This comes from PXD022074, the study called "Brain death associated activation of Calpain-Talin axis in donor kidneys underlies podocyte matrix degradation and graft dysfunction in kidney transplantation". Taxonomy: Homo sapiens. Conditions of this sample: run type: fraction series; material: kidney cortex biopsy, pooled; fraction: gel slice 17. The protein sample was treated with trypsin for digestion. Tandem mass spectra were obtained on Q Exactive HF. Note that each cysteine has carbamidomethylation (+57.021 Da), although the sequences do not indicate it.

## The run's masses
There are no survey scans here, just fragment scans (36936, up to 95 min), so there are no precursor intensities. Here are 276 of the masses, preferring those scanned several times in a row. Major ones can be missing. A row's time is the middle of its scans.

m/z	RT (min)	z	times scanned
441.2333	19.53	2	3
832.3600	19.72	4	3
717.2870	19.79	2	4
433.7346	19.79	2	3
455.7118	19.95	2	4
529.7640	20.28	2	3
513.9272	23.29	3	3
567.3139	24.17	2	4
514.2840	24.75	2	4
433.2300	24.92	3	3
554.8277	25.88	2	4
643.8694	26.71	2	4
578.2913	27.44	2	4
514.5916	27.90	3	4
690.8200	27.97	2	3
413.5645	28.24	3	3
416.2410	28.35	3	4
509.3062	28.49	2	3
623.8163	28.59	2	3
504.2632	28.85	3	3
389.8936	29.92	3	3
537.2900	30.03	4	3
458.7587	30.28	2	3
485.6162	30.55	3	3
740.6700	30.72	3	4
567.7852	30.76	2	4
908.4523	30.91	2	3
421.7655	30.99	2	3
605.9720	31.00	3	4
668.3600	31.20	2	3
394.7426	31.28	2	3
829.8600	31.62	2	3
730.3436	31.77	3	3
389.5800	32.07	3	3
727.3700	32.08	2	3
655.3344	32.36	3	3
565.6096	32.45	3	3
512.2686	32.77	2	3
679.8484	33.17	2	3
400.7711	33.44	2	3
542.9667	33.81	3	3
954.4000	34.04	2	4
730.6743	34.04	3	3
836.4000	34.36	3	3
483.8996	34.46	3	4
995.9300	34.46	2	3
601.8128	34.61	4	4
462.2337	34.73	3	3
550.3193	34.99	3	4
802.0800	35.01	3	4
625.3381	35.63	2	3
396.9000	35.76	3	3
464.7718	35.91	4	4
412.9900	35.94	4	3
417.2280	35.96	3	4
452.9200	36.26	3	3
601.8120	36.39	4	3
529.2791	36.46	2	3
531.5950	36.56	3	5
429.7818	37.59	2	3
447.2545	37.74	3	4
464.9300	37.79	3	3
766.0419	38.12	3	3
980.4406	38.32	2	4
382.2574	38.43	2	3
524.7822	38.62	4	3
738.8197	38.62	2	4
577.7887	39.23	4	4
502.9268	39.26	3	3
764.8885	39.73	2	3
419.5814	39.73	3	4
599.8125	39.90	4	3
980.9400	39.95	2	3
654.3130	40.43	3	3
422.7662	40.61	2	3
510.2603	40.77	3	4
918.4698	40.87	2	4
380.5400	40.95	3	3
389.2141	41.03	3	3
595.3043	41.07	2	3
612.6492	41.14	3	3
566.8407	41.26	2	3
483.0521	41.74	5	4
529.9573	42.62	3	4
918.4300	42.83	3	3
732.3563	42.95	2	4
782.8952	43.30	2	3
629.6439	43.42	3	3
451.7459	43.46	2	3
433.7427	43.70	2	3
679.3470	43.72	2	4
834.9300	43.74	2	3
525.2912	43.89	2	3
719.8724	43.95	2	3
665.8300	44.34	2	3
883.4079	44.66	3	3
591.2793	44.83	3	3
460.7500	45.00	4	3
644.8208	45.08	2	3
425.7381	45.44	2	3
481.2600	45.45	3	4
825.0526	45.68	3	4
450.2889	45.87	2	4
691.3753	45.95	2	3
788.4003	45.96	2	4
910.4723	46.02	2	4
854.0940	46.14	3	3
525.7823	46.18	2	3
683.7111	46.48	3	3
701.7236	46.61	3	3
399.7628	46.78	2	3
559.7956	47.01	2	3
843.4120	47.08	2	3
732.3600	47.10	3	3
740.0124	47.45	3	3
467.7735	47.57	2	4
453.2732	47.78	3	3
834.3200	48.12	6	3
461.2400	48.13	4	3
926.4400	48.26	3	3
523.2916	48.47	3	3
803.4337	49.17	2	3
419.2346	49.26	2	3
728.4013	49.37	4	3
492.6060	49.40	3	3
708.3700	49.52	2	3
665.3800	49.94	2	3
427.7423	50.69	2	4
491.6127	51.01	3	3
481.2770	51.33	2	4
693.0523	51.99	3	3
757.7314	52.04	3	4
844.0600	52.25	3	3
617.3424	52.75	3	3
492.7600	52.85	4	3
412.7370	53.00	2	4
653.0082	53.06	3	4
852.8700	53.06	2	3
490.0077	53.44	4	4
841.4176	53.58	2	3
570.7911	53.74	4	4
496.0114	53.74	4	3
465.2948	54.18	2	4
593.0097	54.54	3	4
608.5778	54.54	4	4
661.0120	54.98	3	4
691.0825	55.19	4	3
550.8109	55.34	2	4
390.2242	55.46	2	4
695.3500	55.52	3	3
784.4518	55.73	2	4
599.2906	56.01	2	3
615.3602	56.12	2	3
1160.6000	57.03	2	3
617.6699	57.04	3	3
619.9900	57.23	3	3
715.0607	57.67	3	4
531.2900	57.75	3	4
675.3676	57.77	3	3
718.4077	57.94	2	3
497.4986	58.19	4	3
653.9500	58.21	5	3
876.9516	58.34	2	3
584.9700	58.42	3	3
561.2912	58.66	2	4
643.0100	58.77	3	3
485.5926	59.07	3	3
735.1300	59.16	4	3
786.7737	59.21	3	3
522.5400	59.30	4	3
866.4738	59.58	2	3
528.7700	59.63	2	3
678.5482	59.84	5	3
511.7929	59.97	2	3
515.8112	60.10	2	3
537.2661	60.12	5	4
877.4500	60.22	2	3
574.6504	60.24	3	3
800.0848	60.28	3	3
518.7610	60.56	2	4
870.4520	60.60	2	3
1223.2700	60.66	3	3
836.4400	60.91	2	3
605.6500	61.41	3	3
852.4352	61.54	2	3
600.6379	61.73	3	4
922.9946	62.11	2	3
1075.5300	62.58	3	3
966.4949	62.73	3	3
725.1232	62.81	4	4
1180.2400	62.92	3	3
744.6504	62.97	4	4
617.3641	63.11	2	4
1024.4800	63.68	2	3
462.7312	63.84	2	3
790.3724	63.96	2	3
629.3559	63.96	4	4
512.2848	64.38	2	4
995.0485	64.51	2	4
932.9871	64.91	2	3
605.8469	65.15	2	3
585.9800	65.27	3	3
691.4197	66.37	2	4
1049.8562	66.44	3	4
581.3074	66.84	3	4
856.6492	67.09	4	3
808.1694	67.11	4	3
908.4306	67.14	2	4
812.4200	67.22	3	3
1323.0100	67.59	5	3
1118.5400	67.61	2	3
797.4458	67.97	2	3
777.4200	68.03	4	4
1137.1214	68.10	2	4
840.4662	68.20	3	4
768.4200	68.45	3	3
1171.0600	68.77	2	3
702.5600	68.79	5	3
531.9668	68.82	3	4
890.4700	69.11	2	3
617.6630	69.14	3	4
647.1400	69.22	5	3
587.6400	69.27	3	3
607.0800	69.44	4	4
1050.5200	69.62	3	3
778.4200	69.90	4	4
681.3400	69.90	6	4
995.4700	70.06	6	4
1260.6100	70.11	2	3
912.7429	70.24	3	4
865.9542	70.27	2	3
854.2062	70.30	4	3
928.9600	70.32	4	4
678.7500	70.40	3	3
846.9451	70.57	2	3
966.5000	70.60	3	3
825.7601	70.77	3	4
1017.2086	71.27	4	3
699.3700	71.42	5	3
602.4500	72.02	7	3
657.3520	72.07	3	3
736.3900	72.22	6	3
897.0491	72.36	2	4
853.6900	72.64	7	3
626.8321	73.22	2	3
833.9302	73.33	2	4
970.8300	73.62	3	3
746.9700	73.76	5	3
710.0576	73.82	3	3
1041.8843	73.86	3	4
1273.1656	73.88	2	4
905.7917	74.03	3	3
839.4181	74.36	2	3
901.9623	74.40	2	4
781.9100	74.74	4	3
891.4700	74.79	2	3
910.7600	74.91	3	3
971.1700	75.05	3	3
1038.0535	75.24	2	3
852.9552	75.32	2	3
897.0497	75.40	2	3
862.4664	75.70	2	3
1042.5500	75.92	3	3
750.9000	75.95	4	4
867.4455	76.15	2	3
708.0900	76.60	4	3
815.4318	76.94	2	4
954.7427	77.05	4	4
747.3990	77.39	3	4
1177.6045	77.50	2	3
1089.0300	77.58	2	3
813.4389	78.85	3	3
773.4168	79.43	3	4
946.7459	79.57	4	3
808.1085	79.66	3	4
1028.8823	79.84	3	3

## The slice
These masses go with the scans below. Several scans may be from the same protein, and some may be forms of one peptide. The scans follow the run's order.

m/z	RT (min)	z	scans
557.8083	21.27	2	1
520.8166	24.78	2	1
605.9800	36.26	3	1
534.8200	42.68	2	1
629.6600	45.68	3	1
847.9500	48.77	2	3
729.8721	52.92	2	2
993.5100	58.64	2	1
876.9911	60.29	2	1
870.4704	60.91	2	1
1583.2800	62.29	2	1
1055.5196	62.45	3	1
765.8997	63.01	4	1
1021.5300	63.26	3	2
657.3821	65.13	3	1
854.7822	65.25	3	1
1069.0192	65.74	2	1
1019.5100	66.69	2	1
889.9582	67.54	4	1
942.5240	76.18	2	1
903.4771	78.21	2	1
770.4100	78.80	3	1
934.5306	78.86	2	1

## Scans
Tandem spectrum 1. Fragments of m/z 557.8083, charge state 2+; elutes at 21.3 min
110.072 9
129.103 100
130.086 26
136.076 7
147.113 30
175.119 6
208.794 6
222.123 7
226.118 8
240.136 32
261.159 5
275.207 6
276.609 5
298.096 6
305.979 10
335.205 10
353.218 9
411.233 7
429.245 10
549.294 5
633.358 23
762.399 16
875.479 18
Matched peaks:
- y(1), 147.113
- y(2), 275.207
- y(5), 633.358
- y(6), 762.399
- y(7), 875.479
- b(2), 240.136
- b(3), 353.218
- y(1)-H2O, 129.103
- y(1)-NH3, 130.086
- y(7)-H2O^2, 429.245
- b(2)-H2O, 222.123
- b(3)-H2O, 335.205
- parent-NH3^2, 549.294
Peptide: [Gln->pyro-Glu]-QKLETQEKK, probability 99%
Source protein: Charged multivesicular body protein 2a (CHMP2A, O43633)

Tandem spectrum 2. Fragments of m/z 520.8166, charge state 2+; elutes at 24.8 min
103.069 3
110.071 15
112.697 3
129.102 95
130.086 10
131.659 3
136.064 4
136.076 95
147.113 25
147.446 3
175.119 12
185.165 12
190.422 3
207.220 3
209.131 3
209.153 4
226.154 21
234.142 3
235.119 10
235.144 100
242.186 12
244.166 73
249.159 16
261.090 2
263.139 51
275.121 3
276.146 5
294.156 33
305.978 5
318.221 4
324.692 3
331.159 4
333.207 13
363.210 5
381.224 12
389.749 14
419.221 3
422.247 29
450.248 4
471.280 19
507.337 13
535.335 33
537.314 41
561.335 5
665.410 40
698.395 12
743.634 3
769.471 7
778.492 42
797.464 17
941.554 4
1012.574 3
Matched peaks:
- y(1), 147.113
- y(2), 244.166
- y(3), 381.224
- y(5), 537.314
- y(6), 665.410
- y(6)^2, 333.207
- y(7), 778.492
- y(7)^2, 389.749
- y(8), 941.554
- y(8)^2, 471.280
- b(2), 263.139
- b(5), 561.335
- b(7), 797.464
- y(1)-H2O, 129.102
- y(1)-NH3, 130.086
- y(2)-H2O, 226.154
- y(3)-H2O, 363.210
- y(6)-NH3^2, 324.692
- a(2), 235.144
- a(7), 769.471
- internal HP, 235.119
- internal LK, 242.186
- internal GVH, 294.156
- internal KGVH, 422.247
- immonium H, 110.071
- immonium Y, 136.076
Peptide: VYLKGVHPK, probability 99%
Source protein: NADH-cytochrome b5 reductase 1 (CYB5R1, Q9UHQ9)

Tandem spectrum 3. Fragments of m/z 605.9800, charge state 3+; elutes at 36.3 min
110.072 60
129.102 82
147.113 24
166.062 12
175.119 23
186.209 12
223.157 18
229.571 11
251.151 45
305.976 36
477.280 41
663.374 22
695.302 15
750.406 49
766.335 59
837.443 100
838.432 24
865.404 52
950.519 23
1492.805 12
Matched peaks:
- y(1), 175.119
- y(4), 477.280
- y(6), 663.374
- y(7), 750.406
- y(8), 837.443
- y(9), 950.519
- b(2), 251.151
- b(6), 695.302
- b(7), 766.335
- b(8), 865.404
- a(2), 223.157
- immonium H, 110.072
Peptide: LHEDAEAVLSSSVSSKR at M+1, probability 99%
Source protein: Mitochondrial coenzyme A transporter SLC25A42 (SLC25A42, Q86VD7)

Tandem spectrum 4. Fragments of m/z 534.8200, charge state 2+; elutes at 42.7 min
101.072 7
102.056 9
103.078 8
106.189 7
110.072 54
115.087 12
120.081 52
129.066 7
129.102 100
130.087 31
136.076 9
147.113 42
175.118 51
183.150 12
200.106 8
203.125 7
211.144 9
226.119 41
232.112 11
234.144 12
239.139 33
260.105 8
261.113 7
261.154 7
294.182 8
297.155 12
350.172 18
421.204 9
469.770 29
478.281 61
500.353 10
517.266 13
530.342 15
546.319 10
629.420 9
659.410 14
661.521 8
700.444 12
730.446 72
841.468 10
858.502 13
Matched peaks:
- y(1), 147.113
- y(2), 234.144
- y(5), 546.319
- y(6), 659.410
- y(7), 730.446
- y(8), 858.502
- y(9)^2, 478.281
- b(2), 211.144
- y(1)-H2O, 129.102
- y(1)-NH3, 130.087
- y(8)-NH3, 841.468
- y(9)-NH3^2, 469.770
- a(2), 183.150
- internal PQA, 297.155
- immonium Q, 101.072
Peptide: IPQAIAQLSK, probability 90%
Source protein: NADH dehydrogenase [ubiquinone] 1 alpha subcomplex subunit 9, mitochondrial (NDUFA9, Q16795)

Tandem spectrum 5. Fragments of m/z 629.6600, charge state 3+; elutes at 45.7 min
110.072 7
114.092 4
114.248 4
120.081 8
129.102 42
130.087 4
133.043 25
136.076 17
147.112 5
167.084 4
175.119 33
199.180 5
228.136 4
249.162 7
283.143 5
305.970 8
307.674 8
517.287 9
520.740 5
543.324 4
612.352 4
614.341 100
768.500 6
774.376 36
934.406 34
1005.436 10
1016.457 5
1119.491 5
Matched peaks:
- y(1), 175.119
- y(4), 517.287
- y(5), 614.341
- y(5)^2, 307.674
- y(6), 774.376
- y(7), 934.406
- y(8), 1005.436
- y(9), 1119.491
- b(7), 768.500
- b(3)-H2O, 283.143
- internal LN, 228.136
- immonium C(cam), 133.043
Peptide: KGDKILLNACCPGWVR, probability 90%
Source protein: Carbonyl reductase [NADPH] 1 (CBR1, P16152)

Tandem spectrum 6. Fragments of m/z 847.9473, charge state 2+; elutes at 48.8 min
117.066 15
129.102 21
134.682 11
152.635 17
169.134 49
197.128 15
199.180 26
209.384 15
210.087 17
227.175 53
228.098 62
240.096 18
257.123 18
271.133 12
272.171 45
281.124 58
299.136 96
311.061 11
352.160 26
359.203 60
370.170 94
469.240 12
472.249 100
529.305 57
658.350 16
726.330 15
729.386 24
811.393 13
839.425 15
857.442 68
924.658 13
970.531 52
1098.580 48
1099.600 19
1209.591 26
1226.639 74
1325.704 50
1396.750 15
Matched peaks:
- y(2), 272.171
- y(3), 359.203
- y(5), 529.305
- y(6), 658.350
- y(7), 729.386
- y(8), 857.442
- y(9), 970.531
- y(10), 1098.580
- y(11), 1226.639
- y(12), 1325.704
- y(13), 1396.750
- b(2), 228.098
- b(3), 299.136
- b(4), 370.170
- b(5), 469.240
- b(2)-H2O, 210.087
- b(3)-H2O, 281.124
- b(4)-H2O, 352.160
- parent-NH3^2, 839.425
- internal QQ, 257.123
Peptide: [Acetyl]-GQAAVQQLQAEGLSPR, probability 75%
Source protein: Carbonyl reductase [NADPH] 1 (CBR1, P16152) (or a close relative), if the peptide is right

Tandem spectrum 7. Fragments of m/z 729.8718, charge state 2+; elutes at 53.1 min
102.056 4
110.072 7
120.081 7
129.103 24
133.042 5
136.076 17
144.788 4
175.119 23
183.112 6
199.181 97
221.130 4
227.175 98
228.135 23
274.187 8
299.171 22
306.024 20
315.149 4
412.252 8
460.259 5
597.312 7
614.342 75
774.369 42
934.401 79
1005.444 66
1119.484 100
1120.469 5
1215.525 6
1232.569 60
Relative to scan 5, the neutral mass is about 428.23 Da lighter. Recurring here: that scan's y(1), y(5), y(6), y(7), y(8) and y(9).
Matched peaks:
- y(1), 175.119
- y(2), 274.187
- y(3), 460.259
- y(5), 614.342
- y(6), 774.369
- y(7), 934.401
- y(8), 1005.444
- y(9), 1119.484
- y(10), 1232.569
- b(2), 227.175
- y(5)-NH3, 597.312
- y(10)-NH3, 1215.525
- a(2), 199.181
- internal LN, 228.135
- internal LNA, 299.171
- immonium C(cam), 133.042
Peptide: ILLNACCPGWVR, probability 99%
Source protein: Carbonyl reductase [NADPH] 1 (CBR1, P16152)

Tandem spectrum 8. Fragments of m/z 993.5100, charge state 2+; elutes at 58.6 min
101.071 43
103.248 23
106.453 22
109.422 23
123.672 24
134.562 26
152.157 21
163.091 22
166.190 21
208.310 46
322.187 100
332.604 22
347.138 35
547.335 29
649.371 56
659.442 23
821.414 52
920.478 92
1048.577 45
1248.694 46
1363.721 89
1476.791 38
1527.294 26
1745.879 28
Matched peaks:
- y(2), 322.187
- y(5), 649.371
- y(7), 821.414
- y(8), 920.478
- y(9), 1048.577
- y(11), 1248.694
- y(12), 1363.721
- y(13), 1476.791
- b(3), 347.138
- immonium Q, 101.071
Peptide: MSQYLDSLKVGDVVEFR, probability 90%
Source protein: NADH-cytochrome b5 reductase 1 (CYB5R1, Q9UHQ9)

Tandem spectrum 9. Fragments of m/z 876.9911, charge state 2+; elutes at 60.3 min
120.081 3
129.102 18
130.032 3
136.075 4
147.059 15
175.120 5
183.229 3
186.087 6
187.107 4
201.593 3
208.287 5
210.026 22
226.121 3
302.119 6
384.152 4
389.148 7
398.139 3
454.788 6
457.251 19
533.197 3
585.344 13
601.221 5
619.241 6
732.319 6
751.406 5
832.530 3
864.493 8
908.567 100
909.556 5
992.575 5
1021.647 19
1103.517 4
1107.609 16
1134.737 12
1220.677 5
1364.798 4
Matched peaks: no assignments
Peptide: unassigned

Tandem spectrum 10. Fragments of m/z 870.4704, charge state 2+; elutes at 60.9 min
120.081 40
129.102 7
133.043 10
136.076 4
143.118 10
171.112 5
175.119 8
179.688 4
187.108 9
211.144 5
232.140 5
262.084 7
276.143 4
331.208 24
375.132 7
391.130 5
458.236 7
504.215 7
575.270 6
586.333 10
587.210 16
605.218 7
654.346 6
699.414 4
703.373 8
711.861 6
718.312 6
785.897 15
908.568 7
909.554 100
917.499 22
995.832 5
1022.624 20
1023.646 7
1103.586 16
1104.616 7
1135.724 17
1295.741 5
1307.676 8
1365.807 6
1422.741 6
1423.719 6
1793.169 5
Matched peaks:
- y(1), 175.119
- y(2), 232.140
- y(4), 458.236
- y(5), 586.333
- y(6), 699.414
- y(8), 909.554
- y(9), 1022.624
- y(10), 1135.724
- y(12), 1365.807
- b(3), 375.132
- b(5), 605.218
- b(6), 718.312
- b(5)-H2O, 587.210
- a(2), 187.108
- internal LP, 211.144
- internal CT, 262.084
- internal CTE, 391.130
- internal CTEL, 504.215
- immonium C(cam), 133.043
Peptide: DVCTELLPLIKPQ[Deamidated]GR, probability 98%
Source protein: Carbonyl reductase [NADPH] 1 (CBR1, P16152)

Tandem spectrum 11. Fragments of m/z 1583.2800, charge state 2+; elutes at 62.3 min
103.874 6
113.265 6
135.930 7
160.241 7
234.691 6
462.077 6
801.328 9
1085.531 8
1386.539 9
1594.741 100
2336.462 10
Matched peaks:
- y(10), 1085.531
- y(15), 1594.741
- b(8), 801.328
Peptide: SPEEGAETPVYLALLPPDAEGPHGQFVSEK at M+1, probability 60%
Source protein: Carbonyl reductase [NADPH] 1 (CBR1, P16152), if the peptide is right

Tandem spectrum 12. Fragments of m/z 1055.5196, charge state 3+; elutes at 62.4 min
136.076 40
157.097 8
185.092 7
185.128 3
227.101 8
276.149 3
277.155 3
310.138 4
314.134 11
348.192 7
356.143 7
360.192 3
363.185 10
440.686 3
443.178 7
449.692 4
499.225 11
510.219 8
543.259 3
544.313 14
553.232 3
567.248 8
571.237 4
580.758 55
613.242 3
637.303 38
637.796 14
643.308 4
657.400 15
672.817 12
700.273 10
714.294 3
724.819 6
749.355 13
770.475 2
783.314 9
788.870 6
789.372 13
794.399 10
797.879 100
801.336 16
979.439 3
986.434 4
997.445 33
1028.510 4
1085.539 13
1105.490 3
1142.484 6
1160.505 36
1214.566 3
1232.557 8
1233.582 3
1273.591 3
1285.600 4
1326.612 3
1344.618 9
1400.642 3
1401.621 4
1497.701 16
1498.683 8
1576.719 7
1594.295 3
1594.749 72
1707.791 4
Matched peaks:
- y(3), 363.185
- y(7), 794.399
- y(9), 1028.510
- y(10), 1085.539
- y(11), 1214.566
- y(12), 1285.600
- y(12)^2, 643.308
- y(13), 1400.642
- y(14), 1497.701
- y(14)^2, 749.355
- y(15), 1594.749
- y(15)^2, 797.879
- b(2), 185.092
- b(3), 314.134
- b(4), 443.178
- b(6), 571.237
- b(7), 700.273
- b(8), 801.336
- b(10), 997.445
- b(11), 1160.505
- b(12), 1273.591
- b(13), 1344.618
- y(6)-H2O^2, 360.192
- y(15)-H2O, 1576.719
- y(15)-H2O^2, 788.870
- y(15)-NH3^2, 789.372
- b(6)-H2O, 553.232
- b(8)-H2O, 783.314
- b(10)-H2O, 979.439
- b(11)-H2O, 1142.484
- b(13)-H2O, 1326.612
- a(2), 157.097
- internal LA, 185.128
- internal PE, 227.101
- internal YL, 277.155
- internal PPD, 310.138
- internal YLA, 348.192
- internal PEE, 356.143
- internal PPDAE, 510.219
- internal PVYLA, 544.313
- internal PEEGAE, 613.242
- internal PVYLAL, 657.400
- immonium Y, 136.076
Peptide: SPEEGAETPVYLALLPPDAEGPHGQFVSEK, probability 80%; or PSEEGAETPVYLALLPPDAEGPHGQFVSEK, probability 20%
Source protein: Carbonyl reductase [NADPH] 1 (CBR1, P16152), if the peptide is right

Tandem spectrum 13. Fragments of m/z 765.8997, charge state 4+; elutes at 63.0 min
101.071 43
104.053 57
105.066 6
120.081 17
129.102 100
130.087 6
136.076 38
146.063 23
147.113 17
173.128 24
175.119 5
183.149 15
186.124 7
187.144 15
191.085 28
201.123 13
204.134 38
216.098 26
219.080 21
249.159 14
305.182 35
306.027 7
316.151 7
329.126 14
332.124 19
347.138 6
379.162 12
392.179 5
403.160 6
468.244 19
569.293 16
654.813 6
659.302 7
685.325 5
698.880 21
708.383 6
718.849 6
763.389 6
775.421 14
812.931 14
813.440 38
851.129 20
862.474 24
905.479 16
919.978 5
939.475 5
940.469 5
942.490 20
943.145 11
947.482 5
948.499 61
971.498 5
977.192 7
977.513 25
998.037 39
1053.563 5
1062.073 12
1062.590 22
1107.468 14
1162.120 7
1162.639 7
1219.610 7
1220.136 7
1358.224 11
Matched peaks:
- y(1), 147.113
- y(2), 204.134
- y(3), 305.182
- y(4), 468.244
- y(5), 569.293
- y(13)^2, 698.880
- y(15)^2, 812.931
- y(16)^2, 862.474
- y(17)^2, 919.978
- y(18)^2, 948.499
- y(19)^2, 998.037
- y(20)^2, 1062.073
- y(20)^3, 708.383
- y(22)^2, 1162.120
- y(23)^3, 813.440
- y(24)^3, 851.129
- y(25)^3, 905.479
- y(27)^3, 977.192
- b(2), 219.080
- b(3), 347.138
- b(13)^2, 718.849
- y(1)-H2O, 129.102
- y(1)-NH3, 130.087
- y(2)-H2O, 186.124
- y(18)-H2O^2, 939.475
- y(20)-NH3^2, 1053.563
- b(3)-H2O, 329.126
- a(2), 191.085
- internal SL-CO, 173.128
- internal SL, 201.123
- internal SQ, 216.098
- internal LDS, 316.151
- internal SQY, 379.162
- internal YLD, 392.179
- immonium Q, 101.071
- immonium M, 104.053
- immonium F, 120.081
- immonium Y, 136.076
Peptide: MSQYLDSLKVGDVVEFRGPSGLLTYTGK, probability 99%
Source protein: NADH-cytochrome b5 reductase 1 (CYB5R1, Q9UHQ9)

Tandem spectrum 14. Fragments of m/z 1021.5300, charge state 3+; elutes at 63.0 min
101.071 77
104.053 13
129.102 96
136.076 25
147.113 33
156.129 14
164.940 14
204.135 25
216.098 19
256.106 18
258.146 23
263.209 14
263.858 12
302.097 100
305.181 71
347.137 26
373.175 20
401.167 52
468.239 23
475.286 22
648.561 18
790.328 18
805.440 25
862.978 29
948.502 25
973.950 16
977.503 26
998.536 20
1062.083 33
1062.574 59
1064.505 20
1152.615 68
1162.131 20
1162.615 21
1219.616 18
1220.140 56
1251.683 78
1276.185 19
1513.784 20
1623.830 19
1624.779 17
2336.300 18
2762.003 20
Matched peaks:
- y(1), 147.113
- y(2), 204.135
- y(3), 305.181
- y(4), 468.239
- y(18)^2, 948.502
- y(20)^2, 1062.083
- y(22)^2, 1162.131
- y(24)^2, 1276.185
- b(3), 347.137
- y(1)-H2O, 129.102
- internal SGL, 258.146
- immonium Q, 101.071
- immonium M, 104.053
- immonium Y, 136.076
Peptide: MSQYLDSLKVGDVVEFRGPSGLLTYTGK at M+2, probability 90%
Source protein: NADH-cytochrome b5 reductase 1 (CYB5R1, Q9UHQ9)

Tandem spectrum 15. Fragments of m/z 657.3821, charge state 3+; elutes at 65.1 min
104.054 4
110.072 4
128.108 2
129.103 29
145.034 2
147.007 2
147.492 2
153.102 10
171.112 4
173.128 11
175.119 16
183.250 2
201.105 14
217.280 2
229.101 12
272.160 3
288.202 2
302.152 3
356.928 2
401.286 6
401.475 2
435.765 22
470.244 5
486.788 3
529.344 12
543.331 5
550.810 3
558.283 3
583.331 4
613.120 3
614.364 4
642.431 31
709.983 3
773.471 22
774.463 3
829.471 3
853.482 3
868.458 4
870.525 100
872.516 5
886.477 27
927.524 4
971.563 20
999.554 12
Matched peaks:
- y(1), 175.119
- y(2), 288.202
- y(3), 401.286
- y(4), 529.344
- y(5), 642.431
- y(6), 773.471
- y(7), 870.525
- y(7)^2, 435.765
- y(8), 971.563
- b(5), 543.331
- b(6), 614.364
- b(9), 829.471
- b(10), 886.477
- b(11), 999.554
- b(12)^2, 550.810
- y(7)-NH3, 853.482
- b(10)-H2O, 868.458
- internal LG, 171.112
- internal PM-CO, 201.105
- internal PM, 229.101
- internal TGI, 272.160
- internal LGM, 302.152
- internal PMLQ, 470.244
- immonium M, 104.054
Peptide: KLGMIAGGTGITPMLQLIR, probability 99%
Source protein: NADH-cytochrome b5 reductase 1 (CYB5R1, Q9UHQ9)

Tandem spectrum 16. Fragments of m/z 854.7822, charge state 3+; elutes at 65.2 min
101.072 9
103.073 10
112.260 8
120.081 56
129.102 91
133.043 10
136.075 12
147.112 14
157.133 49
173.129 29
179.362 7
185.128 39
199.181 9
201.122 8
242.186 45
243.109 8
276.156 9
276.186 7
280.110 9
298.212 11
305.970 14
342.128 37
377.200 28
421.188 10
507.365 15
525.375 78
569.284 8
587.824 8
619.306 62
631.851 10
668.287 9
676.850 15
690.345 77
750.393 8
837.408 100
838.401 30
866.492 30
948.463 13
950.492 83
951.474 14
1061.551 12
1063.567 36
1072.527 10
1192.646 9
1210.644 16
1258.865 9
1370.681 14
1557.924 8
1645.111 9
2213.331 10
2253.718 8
Matched peaks:
- y(1), 147.112
- y(2), 276.156
- y(3), 377.200
- y(5), 619.306
- y(6), 690.345
- y(7), 837.408
- y(8), 950.492
- y(9), 1063.567
- y(10), 1210.644
- y(11), 1370.681
- b(2), 185.128
- b(3), 298.212
- b(5), 525.375
- b(8), 866.492
- b(11), 1192.646
- b(12)^2, 676.850
- b(13)^2, 750.393
- y(1)-H2O, 129.102
- b(5)-H2O, 507.365
- b(11)-H2O^2, 587.824
- a(2), 157.133
- internal LK, 242.186
- internal NQ, 243.109
- internal PED, 342.128
- internal CFL, 421.188
- internal PEDPTQ, 668.287
- immonium Q, 101.072
- immonium F, 120.081
- immonium C(cam), 133.043
Peptide: AILKVPEDPTQCFLLFANQTEK, probability 99%
Source protein: NADH-cytochrome b5 reductase 1 (CYB5R1, Q9UHQ9)

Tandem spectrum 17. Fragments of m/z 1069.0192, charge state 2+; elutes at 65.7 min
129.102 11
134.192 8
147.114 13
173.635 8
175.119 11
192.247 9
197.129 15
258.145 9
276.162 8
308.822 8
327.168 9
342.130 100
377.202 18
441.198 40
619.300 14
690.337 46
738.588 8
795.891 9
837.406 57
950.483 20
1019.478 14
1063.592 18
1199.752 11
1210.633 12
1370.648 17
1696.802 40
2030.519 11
Relative to scan 16, this peptide measures about 425.30 Da lighter. Recurring here: that scan's y(1), y(3), y(5), y(6), y(7), y(8) and y(10). Shifted by that mass: scan 16's b(8) to 441.198 (b(4) here).
Matched peaks:
- y(1), 147.114
- y(3), 377.202
- y(5), 619.300
- y(6), 690.337
- y(7), 837.406
- y(8), 950.483
- y(9), 1063.592
- y(10), 1210.633
- y(17)^2, 1019.478
- b(2), 197.129
- b(4), 441.198
- y(1)-H2O, 129.102
- y(2)-H2O, 258.145
- internal PED, 342.130
Peptide: VPEDPTQCFLLFANQTEK, probability 99%
Source protein: NADH-cytochrome b5 reductase 1 (CYB5R1, Q9UHQ9)

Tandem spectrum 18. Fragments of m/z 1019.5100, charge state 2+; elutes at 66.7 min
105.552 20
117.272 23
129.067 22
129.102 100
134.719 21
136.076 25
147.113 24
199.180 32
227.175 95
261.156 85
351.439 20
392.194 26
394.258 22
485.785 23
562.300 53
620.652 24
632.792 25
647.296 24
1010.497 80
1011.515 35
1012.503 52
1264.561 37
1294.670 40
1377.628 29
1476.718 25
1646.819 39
Matched peaks: no assignments
Peptide: none found

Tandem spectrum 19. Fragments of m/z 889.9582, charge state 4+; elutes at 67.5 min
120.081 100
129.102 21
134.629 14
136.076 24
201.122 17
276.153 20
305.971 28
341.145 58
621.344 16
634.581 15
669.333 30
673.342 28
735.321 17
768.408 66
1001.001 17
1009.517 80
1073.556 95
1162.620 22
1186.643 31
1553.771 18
Matched peaks:
- y(2), 276.153
- y(6), 735.321
- y(9), 1073.556
- y(10), 1186.643
- y(17)^2, 1009.517
- y(17)^3, 673.342
- b(2), 201.122
- b(6), 669.333
- b(7), 768.408
- b(11), 1162.620
- y(1)-H2O, 129.102
- y(17)-NH3^2, 1001.001
- internal EPN, 341.145
- immonium F, 120.081
- immonium Y, 136.076
Peptide: ISSLMHVPPSLFTEPNEISQYLPIKEAVCEK, probability 90%
Source protein: TIP41-like protein (TIPRL, O75663)

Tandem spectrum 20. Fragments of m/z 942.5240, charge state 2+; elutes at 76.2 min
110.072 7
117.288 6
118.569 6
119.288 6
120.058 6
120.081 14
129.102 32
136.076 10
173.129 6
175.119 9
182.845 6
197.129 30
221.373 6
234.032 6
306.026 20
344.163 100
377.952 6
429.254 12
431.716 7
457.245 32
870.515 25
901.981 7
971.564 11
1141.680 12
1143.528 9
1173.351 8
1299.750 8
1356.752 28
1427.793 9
Relative to scan 15, the neutral mass is about 86.09 Da lighter. Recurring here: that scan's y(1), y(7) and y(8). Moved by the same mass: that scan's b(5) to 457.245 (b(4) here).
Matched peaks:
- y(1), 175.119
- y(7), 870.515
- y(8), 971.564
- y(10), 1141.680
- y(12), 1299.750
- y(13), 1356.752
- y(14), 1427.793
- b(2), 197.129
- b(3), 344.163
- b(4), 457.245
- a(4), 429.254
Peptide: [Delta:H(2)C(2)]-LGM[Oxidation]IAGGTGITPMLQLIR, probability 90%
Source protein: NADH-cytochrome b5 reductase 1 (CYB5R1, Q9UHQ9) (or a close relative)

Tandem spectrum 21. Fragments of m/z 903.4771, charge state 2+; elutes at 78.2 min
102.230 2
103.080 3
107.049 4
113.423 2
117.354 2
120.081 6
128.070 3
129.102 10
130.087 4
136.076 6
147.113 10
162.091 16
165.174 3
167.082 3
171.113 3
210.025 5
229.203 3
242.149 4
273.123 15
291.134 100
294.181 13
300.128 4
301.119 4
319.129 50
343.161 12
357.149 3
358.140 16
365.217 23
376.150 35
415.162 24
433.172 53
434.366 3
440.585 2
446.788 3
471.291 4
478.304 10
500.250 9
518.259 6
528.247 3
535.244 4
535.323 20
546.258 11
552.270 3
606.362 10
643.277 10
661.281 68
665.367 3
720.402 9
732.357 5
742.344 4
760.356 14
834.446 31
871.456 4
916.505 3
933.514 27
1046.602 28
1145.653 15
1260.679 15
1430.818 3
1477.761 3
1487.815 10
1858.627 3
Matched peaks:
- y(1), 147.113
- y(2), 294.181
- y(3), 365.217
- y(4), 478.304
- y(5), 535.323
- y(6), 606.362
- y(7), 720.402
- y(8), 834.446
- y(9), 933.514
- y(10), 1046.602
- y(12), 1260.679
- y(15), 1487.815
- b(2), 319.129
- b(3), 376.150
- b(4), 433.172
- b(5), 546.258
- b(6), 661.281
- b(7), 760.356
- y(1)-H2O, 129.102
- y(1)-NH3, 130.087
- b(2)-H2O, 301.119
- b(3)-H2O, 358.140
- b(4)-H2O, 415.162
- b(5)-H2O, 528.247
- b(6)-H2O, 643.277
- b(7)-H2O, 742.344
- a(1), 128.070
- a(2), 291.134
- a(5), 518.259
- a(7), 732.357
- internal GL, 171.113
- internal AGI, 242.149
- internal NNA, 300.128
- internal GGLD, 343.161
- internal NNAG, 357.149
- immonium F, 120.081
- immonium Y, 136.076
Peptide: [Delta:H(2)C(2)]-EYGGLDVLVNNAGIAFK, probability 90%
Source protein: Carbonyl reductase [NADPH] 1 (CBR1, P16152)

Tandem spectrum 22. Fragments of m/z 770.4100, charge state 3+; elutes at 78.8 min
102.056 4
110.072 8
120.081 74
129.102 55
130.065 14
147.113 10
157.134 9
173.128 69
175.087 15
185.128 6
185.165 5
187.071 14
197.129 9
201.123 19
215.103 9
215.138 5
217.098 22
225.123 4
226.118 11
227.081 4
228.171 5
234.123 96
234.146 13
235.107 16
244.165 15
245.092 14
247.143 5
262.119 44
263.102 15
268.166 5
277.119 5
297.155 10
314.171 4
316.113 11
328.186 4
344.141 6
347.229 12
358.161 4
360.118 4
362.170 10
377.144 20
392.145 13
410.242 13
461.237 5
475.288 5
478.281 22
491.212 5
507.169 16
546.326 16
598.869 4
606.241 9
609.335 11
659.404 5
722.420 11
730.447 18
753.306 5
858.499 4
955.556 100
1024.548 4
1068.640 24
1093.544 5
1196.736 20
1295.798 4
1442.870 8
Relative to scan 4, the neutral mass is about 1240.58 Da heavier. Shared peaks include scan 4's y(1), y(2), y(5), y(6), y(7), y(8) and y(9)^2.
Matched peaks:
- y(1), 147.113
- y(2), 234.146
- y(3), 347.229
- y(4), 475.288
- y(5), 546.326
- y(6), 659.404
- y(7), 730.447
- y(8), 858.499
- y(9), 955.556
- y(9)^2, 478.281
- y(10), 1068.640
- y(11), 1196.736
- y(11)^2, 598.869
- y(12), 1295.798
- y(13), 1442.870
- y(18)^2, 1024.548
- b(2), 262.119
- b(3), 377.144
- y(1)-H2O, 129.102
- b(2)-NH3, 245.092
- b(3)-NH3, 360.118
- a(2), 234.123
- internal AI-CO, 157.134
- internal LS-CO, 173.128
- internal AI, 185.128
- internal LS, 201.123
- internal DV, 215.103
- internal PQ, 226.118
- internal VK, 228.171
- internal FD-CO, 235.107
- internal VF, 247.143
- internal FD, 263.102
- internal FE, 277.119
- internal PQA, 297.155
- internal DVF, 362.170
- internal DFE, 392.145
- internal IPQA, 410.242
- internal DVFV, 461.237
- internal FEDV, 491.212
- internal DFED, 507.169
- internal PQAIAQ, 609.335
- immonium E, 102.056
- immonium F, 120.081
Peptide: NFDFEDVFVKIPQAIAQLSK, probability 99%
Source protein: NADH dehydrogenase [ubiquinone] 1 alpha subcomplex subunit 9, mitochondrial (NDUFA9, Q16795)

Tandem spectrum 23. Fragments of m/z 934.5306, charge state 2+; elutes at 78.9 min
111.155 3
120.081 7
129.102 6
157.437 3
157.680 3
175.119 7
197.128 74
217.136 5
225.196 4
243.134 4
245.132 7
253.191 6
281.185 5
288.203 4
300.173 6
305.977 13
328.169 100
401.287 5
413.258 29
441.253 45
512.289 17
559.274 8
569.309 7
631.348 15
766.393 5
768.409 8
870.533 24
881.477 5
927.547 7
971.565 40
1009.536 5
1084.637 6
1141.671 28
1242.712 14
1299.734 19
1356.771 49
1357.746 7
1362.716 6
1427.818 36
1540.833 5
Compared with scan 20, the neutral mass is about 15.99 Da lighter. The peaks in common include scan 20's b(2), y(1), y(7), y(8), y(10), y(12), y(13) and y(14). Moved by the same mass: scan 20's b(3) to 328.169, b(4) to 441.253.
Matched peaks:
- y(1), 175.119
- y(2), 288.203
- y(3), 401.287
- y(7), 870.533
- y(8), 971.565
- y(9), 1084.637
- y(10), 1141.671
- y(11), 1242.712
- y(12), 1299.734
- y(13), 1356.771
- y(14), 1427.818
- b(2), 197.128
- b(3), 328.169
- b(4), 441.253
- b(5), 512.289
- b(6), 569.309
- b(9)-H2O, 766.393
- a(3), 300.173
- a(4), 413.258
- internal MI-CO, 217.136
- internal MI, 245.132
Peptide: [Delta:H(2)C(2)]-LGMIAGGTGITPMLQLIR, probability 90%
Source protein: NADH-cytochrome b5 reductase 1 (CYB5R1, Q9UHQ9) (or a close relative)

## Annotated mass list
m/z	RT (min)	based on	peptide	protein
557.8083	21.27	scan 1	[Gln->pyro-Glu]-QKLETQEKK	CHMP2A
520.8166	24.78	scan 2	VYLKGVHPK	CYB5R1
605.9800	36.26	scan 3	LHEDAEAVLSSSVSSKR at M+1	SLC25A42
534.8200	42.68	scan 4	IPQAIAQLSK	NDUFA9
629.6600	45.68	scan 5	KGDKILLNACCPGWVR	CBR1
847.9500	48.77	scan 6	[Acetyl]-GQAAVQQLQAEGLSPR (uncertain)	CBR1 (or a close relative), if the peptide is right
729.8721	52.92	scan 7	ILLNACCPGWVR	CBR1
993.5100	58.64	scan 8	MSQYLDSLKVGDVVEFR	CYB5R1
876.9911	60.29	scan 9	not assigned	-
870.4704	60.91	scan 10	DVCTELLPLIKPQ[Deamidated]GR	CBR1
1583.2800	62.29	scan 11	SPEEGAETPVYLALLPPDAEGPHGQFVSEK at M+1 (uncertain)	CBR1, if the peptide is right
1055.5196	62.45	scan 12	SPEEGAETPVYLALLPPDAEGPHGQFVSEK (uncertain)	CBR1, if the peptide is right
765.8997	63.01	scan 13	MSQYLDSLKVGDVVEFRGPSGLLTYTGK	CYB5R1
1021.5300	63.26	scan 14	MSQYLDSLKVGDVVEFRGPSGLLTYTGK at M+2	CYB5R1
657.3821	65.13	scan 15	KLGMIAGGTGITPMLQLIR	CYB5R1
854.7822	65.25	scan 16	AILKVPEDPTQCFLLFANQTEK	CYB5R1
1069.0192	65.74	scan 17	VPEDPTQCFLLFANQTEK	CYB5R1
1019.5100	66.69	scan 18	not assigned	-
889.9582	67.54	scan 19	ISSLMHVPPSLFTEPNEISQYLPIKEAVCEK	TIPRL
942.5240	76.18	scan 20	[Delta:H(2)C(2)]-LGM[Oxidation]IAGGTGITPMLQLIR	CYB5R1 (or a close relative)
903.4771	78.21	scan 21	[Delta:H(2)C(2)]-EYGGLDVLVNNAGIAFK	CBR1
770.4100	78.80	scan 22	NFDFEDVFVKIPQAIAQLSK	NDUFA9
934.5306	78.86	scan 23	[Delta:H(2)C(2)]-LGMIAGGTGITPMLQLIR	CYB5R1 (or a close relative)

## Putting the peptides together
- Scans 2, 8, 13, 14, 15, 16, 17, 20 and 23: 7 peptides of NADH-cytochrome b5 reductase 1 (CYB5R1, Q9UHQ9). These scans cover residues 116-124, 131-158 and 178-218 of its 305 residues. 1 of the peptides could also come from a close relative.
- Scans 4 and 22: 2 peptides of NADH dehydrogenase [ubiquinone] 1 alpha subcomplex subunit 9, mitochondrial (NDUFA9, Q16795). These scans cover residues 138-157 of its 377 residues.
- Scans 5, 7, 10 and 21: 4 peptides of Carbonyl reductase [NADPH] 1 (CBR1, P16152). These scans cover residues 80-96, 120-134 and 217-232 of its 277 residues. Scans 6, 11 and 12 may belong here too.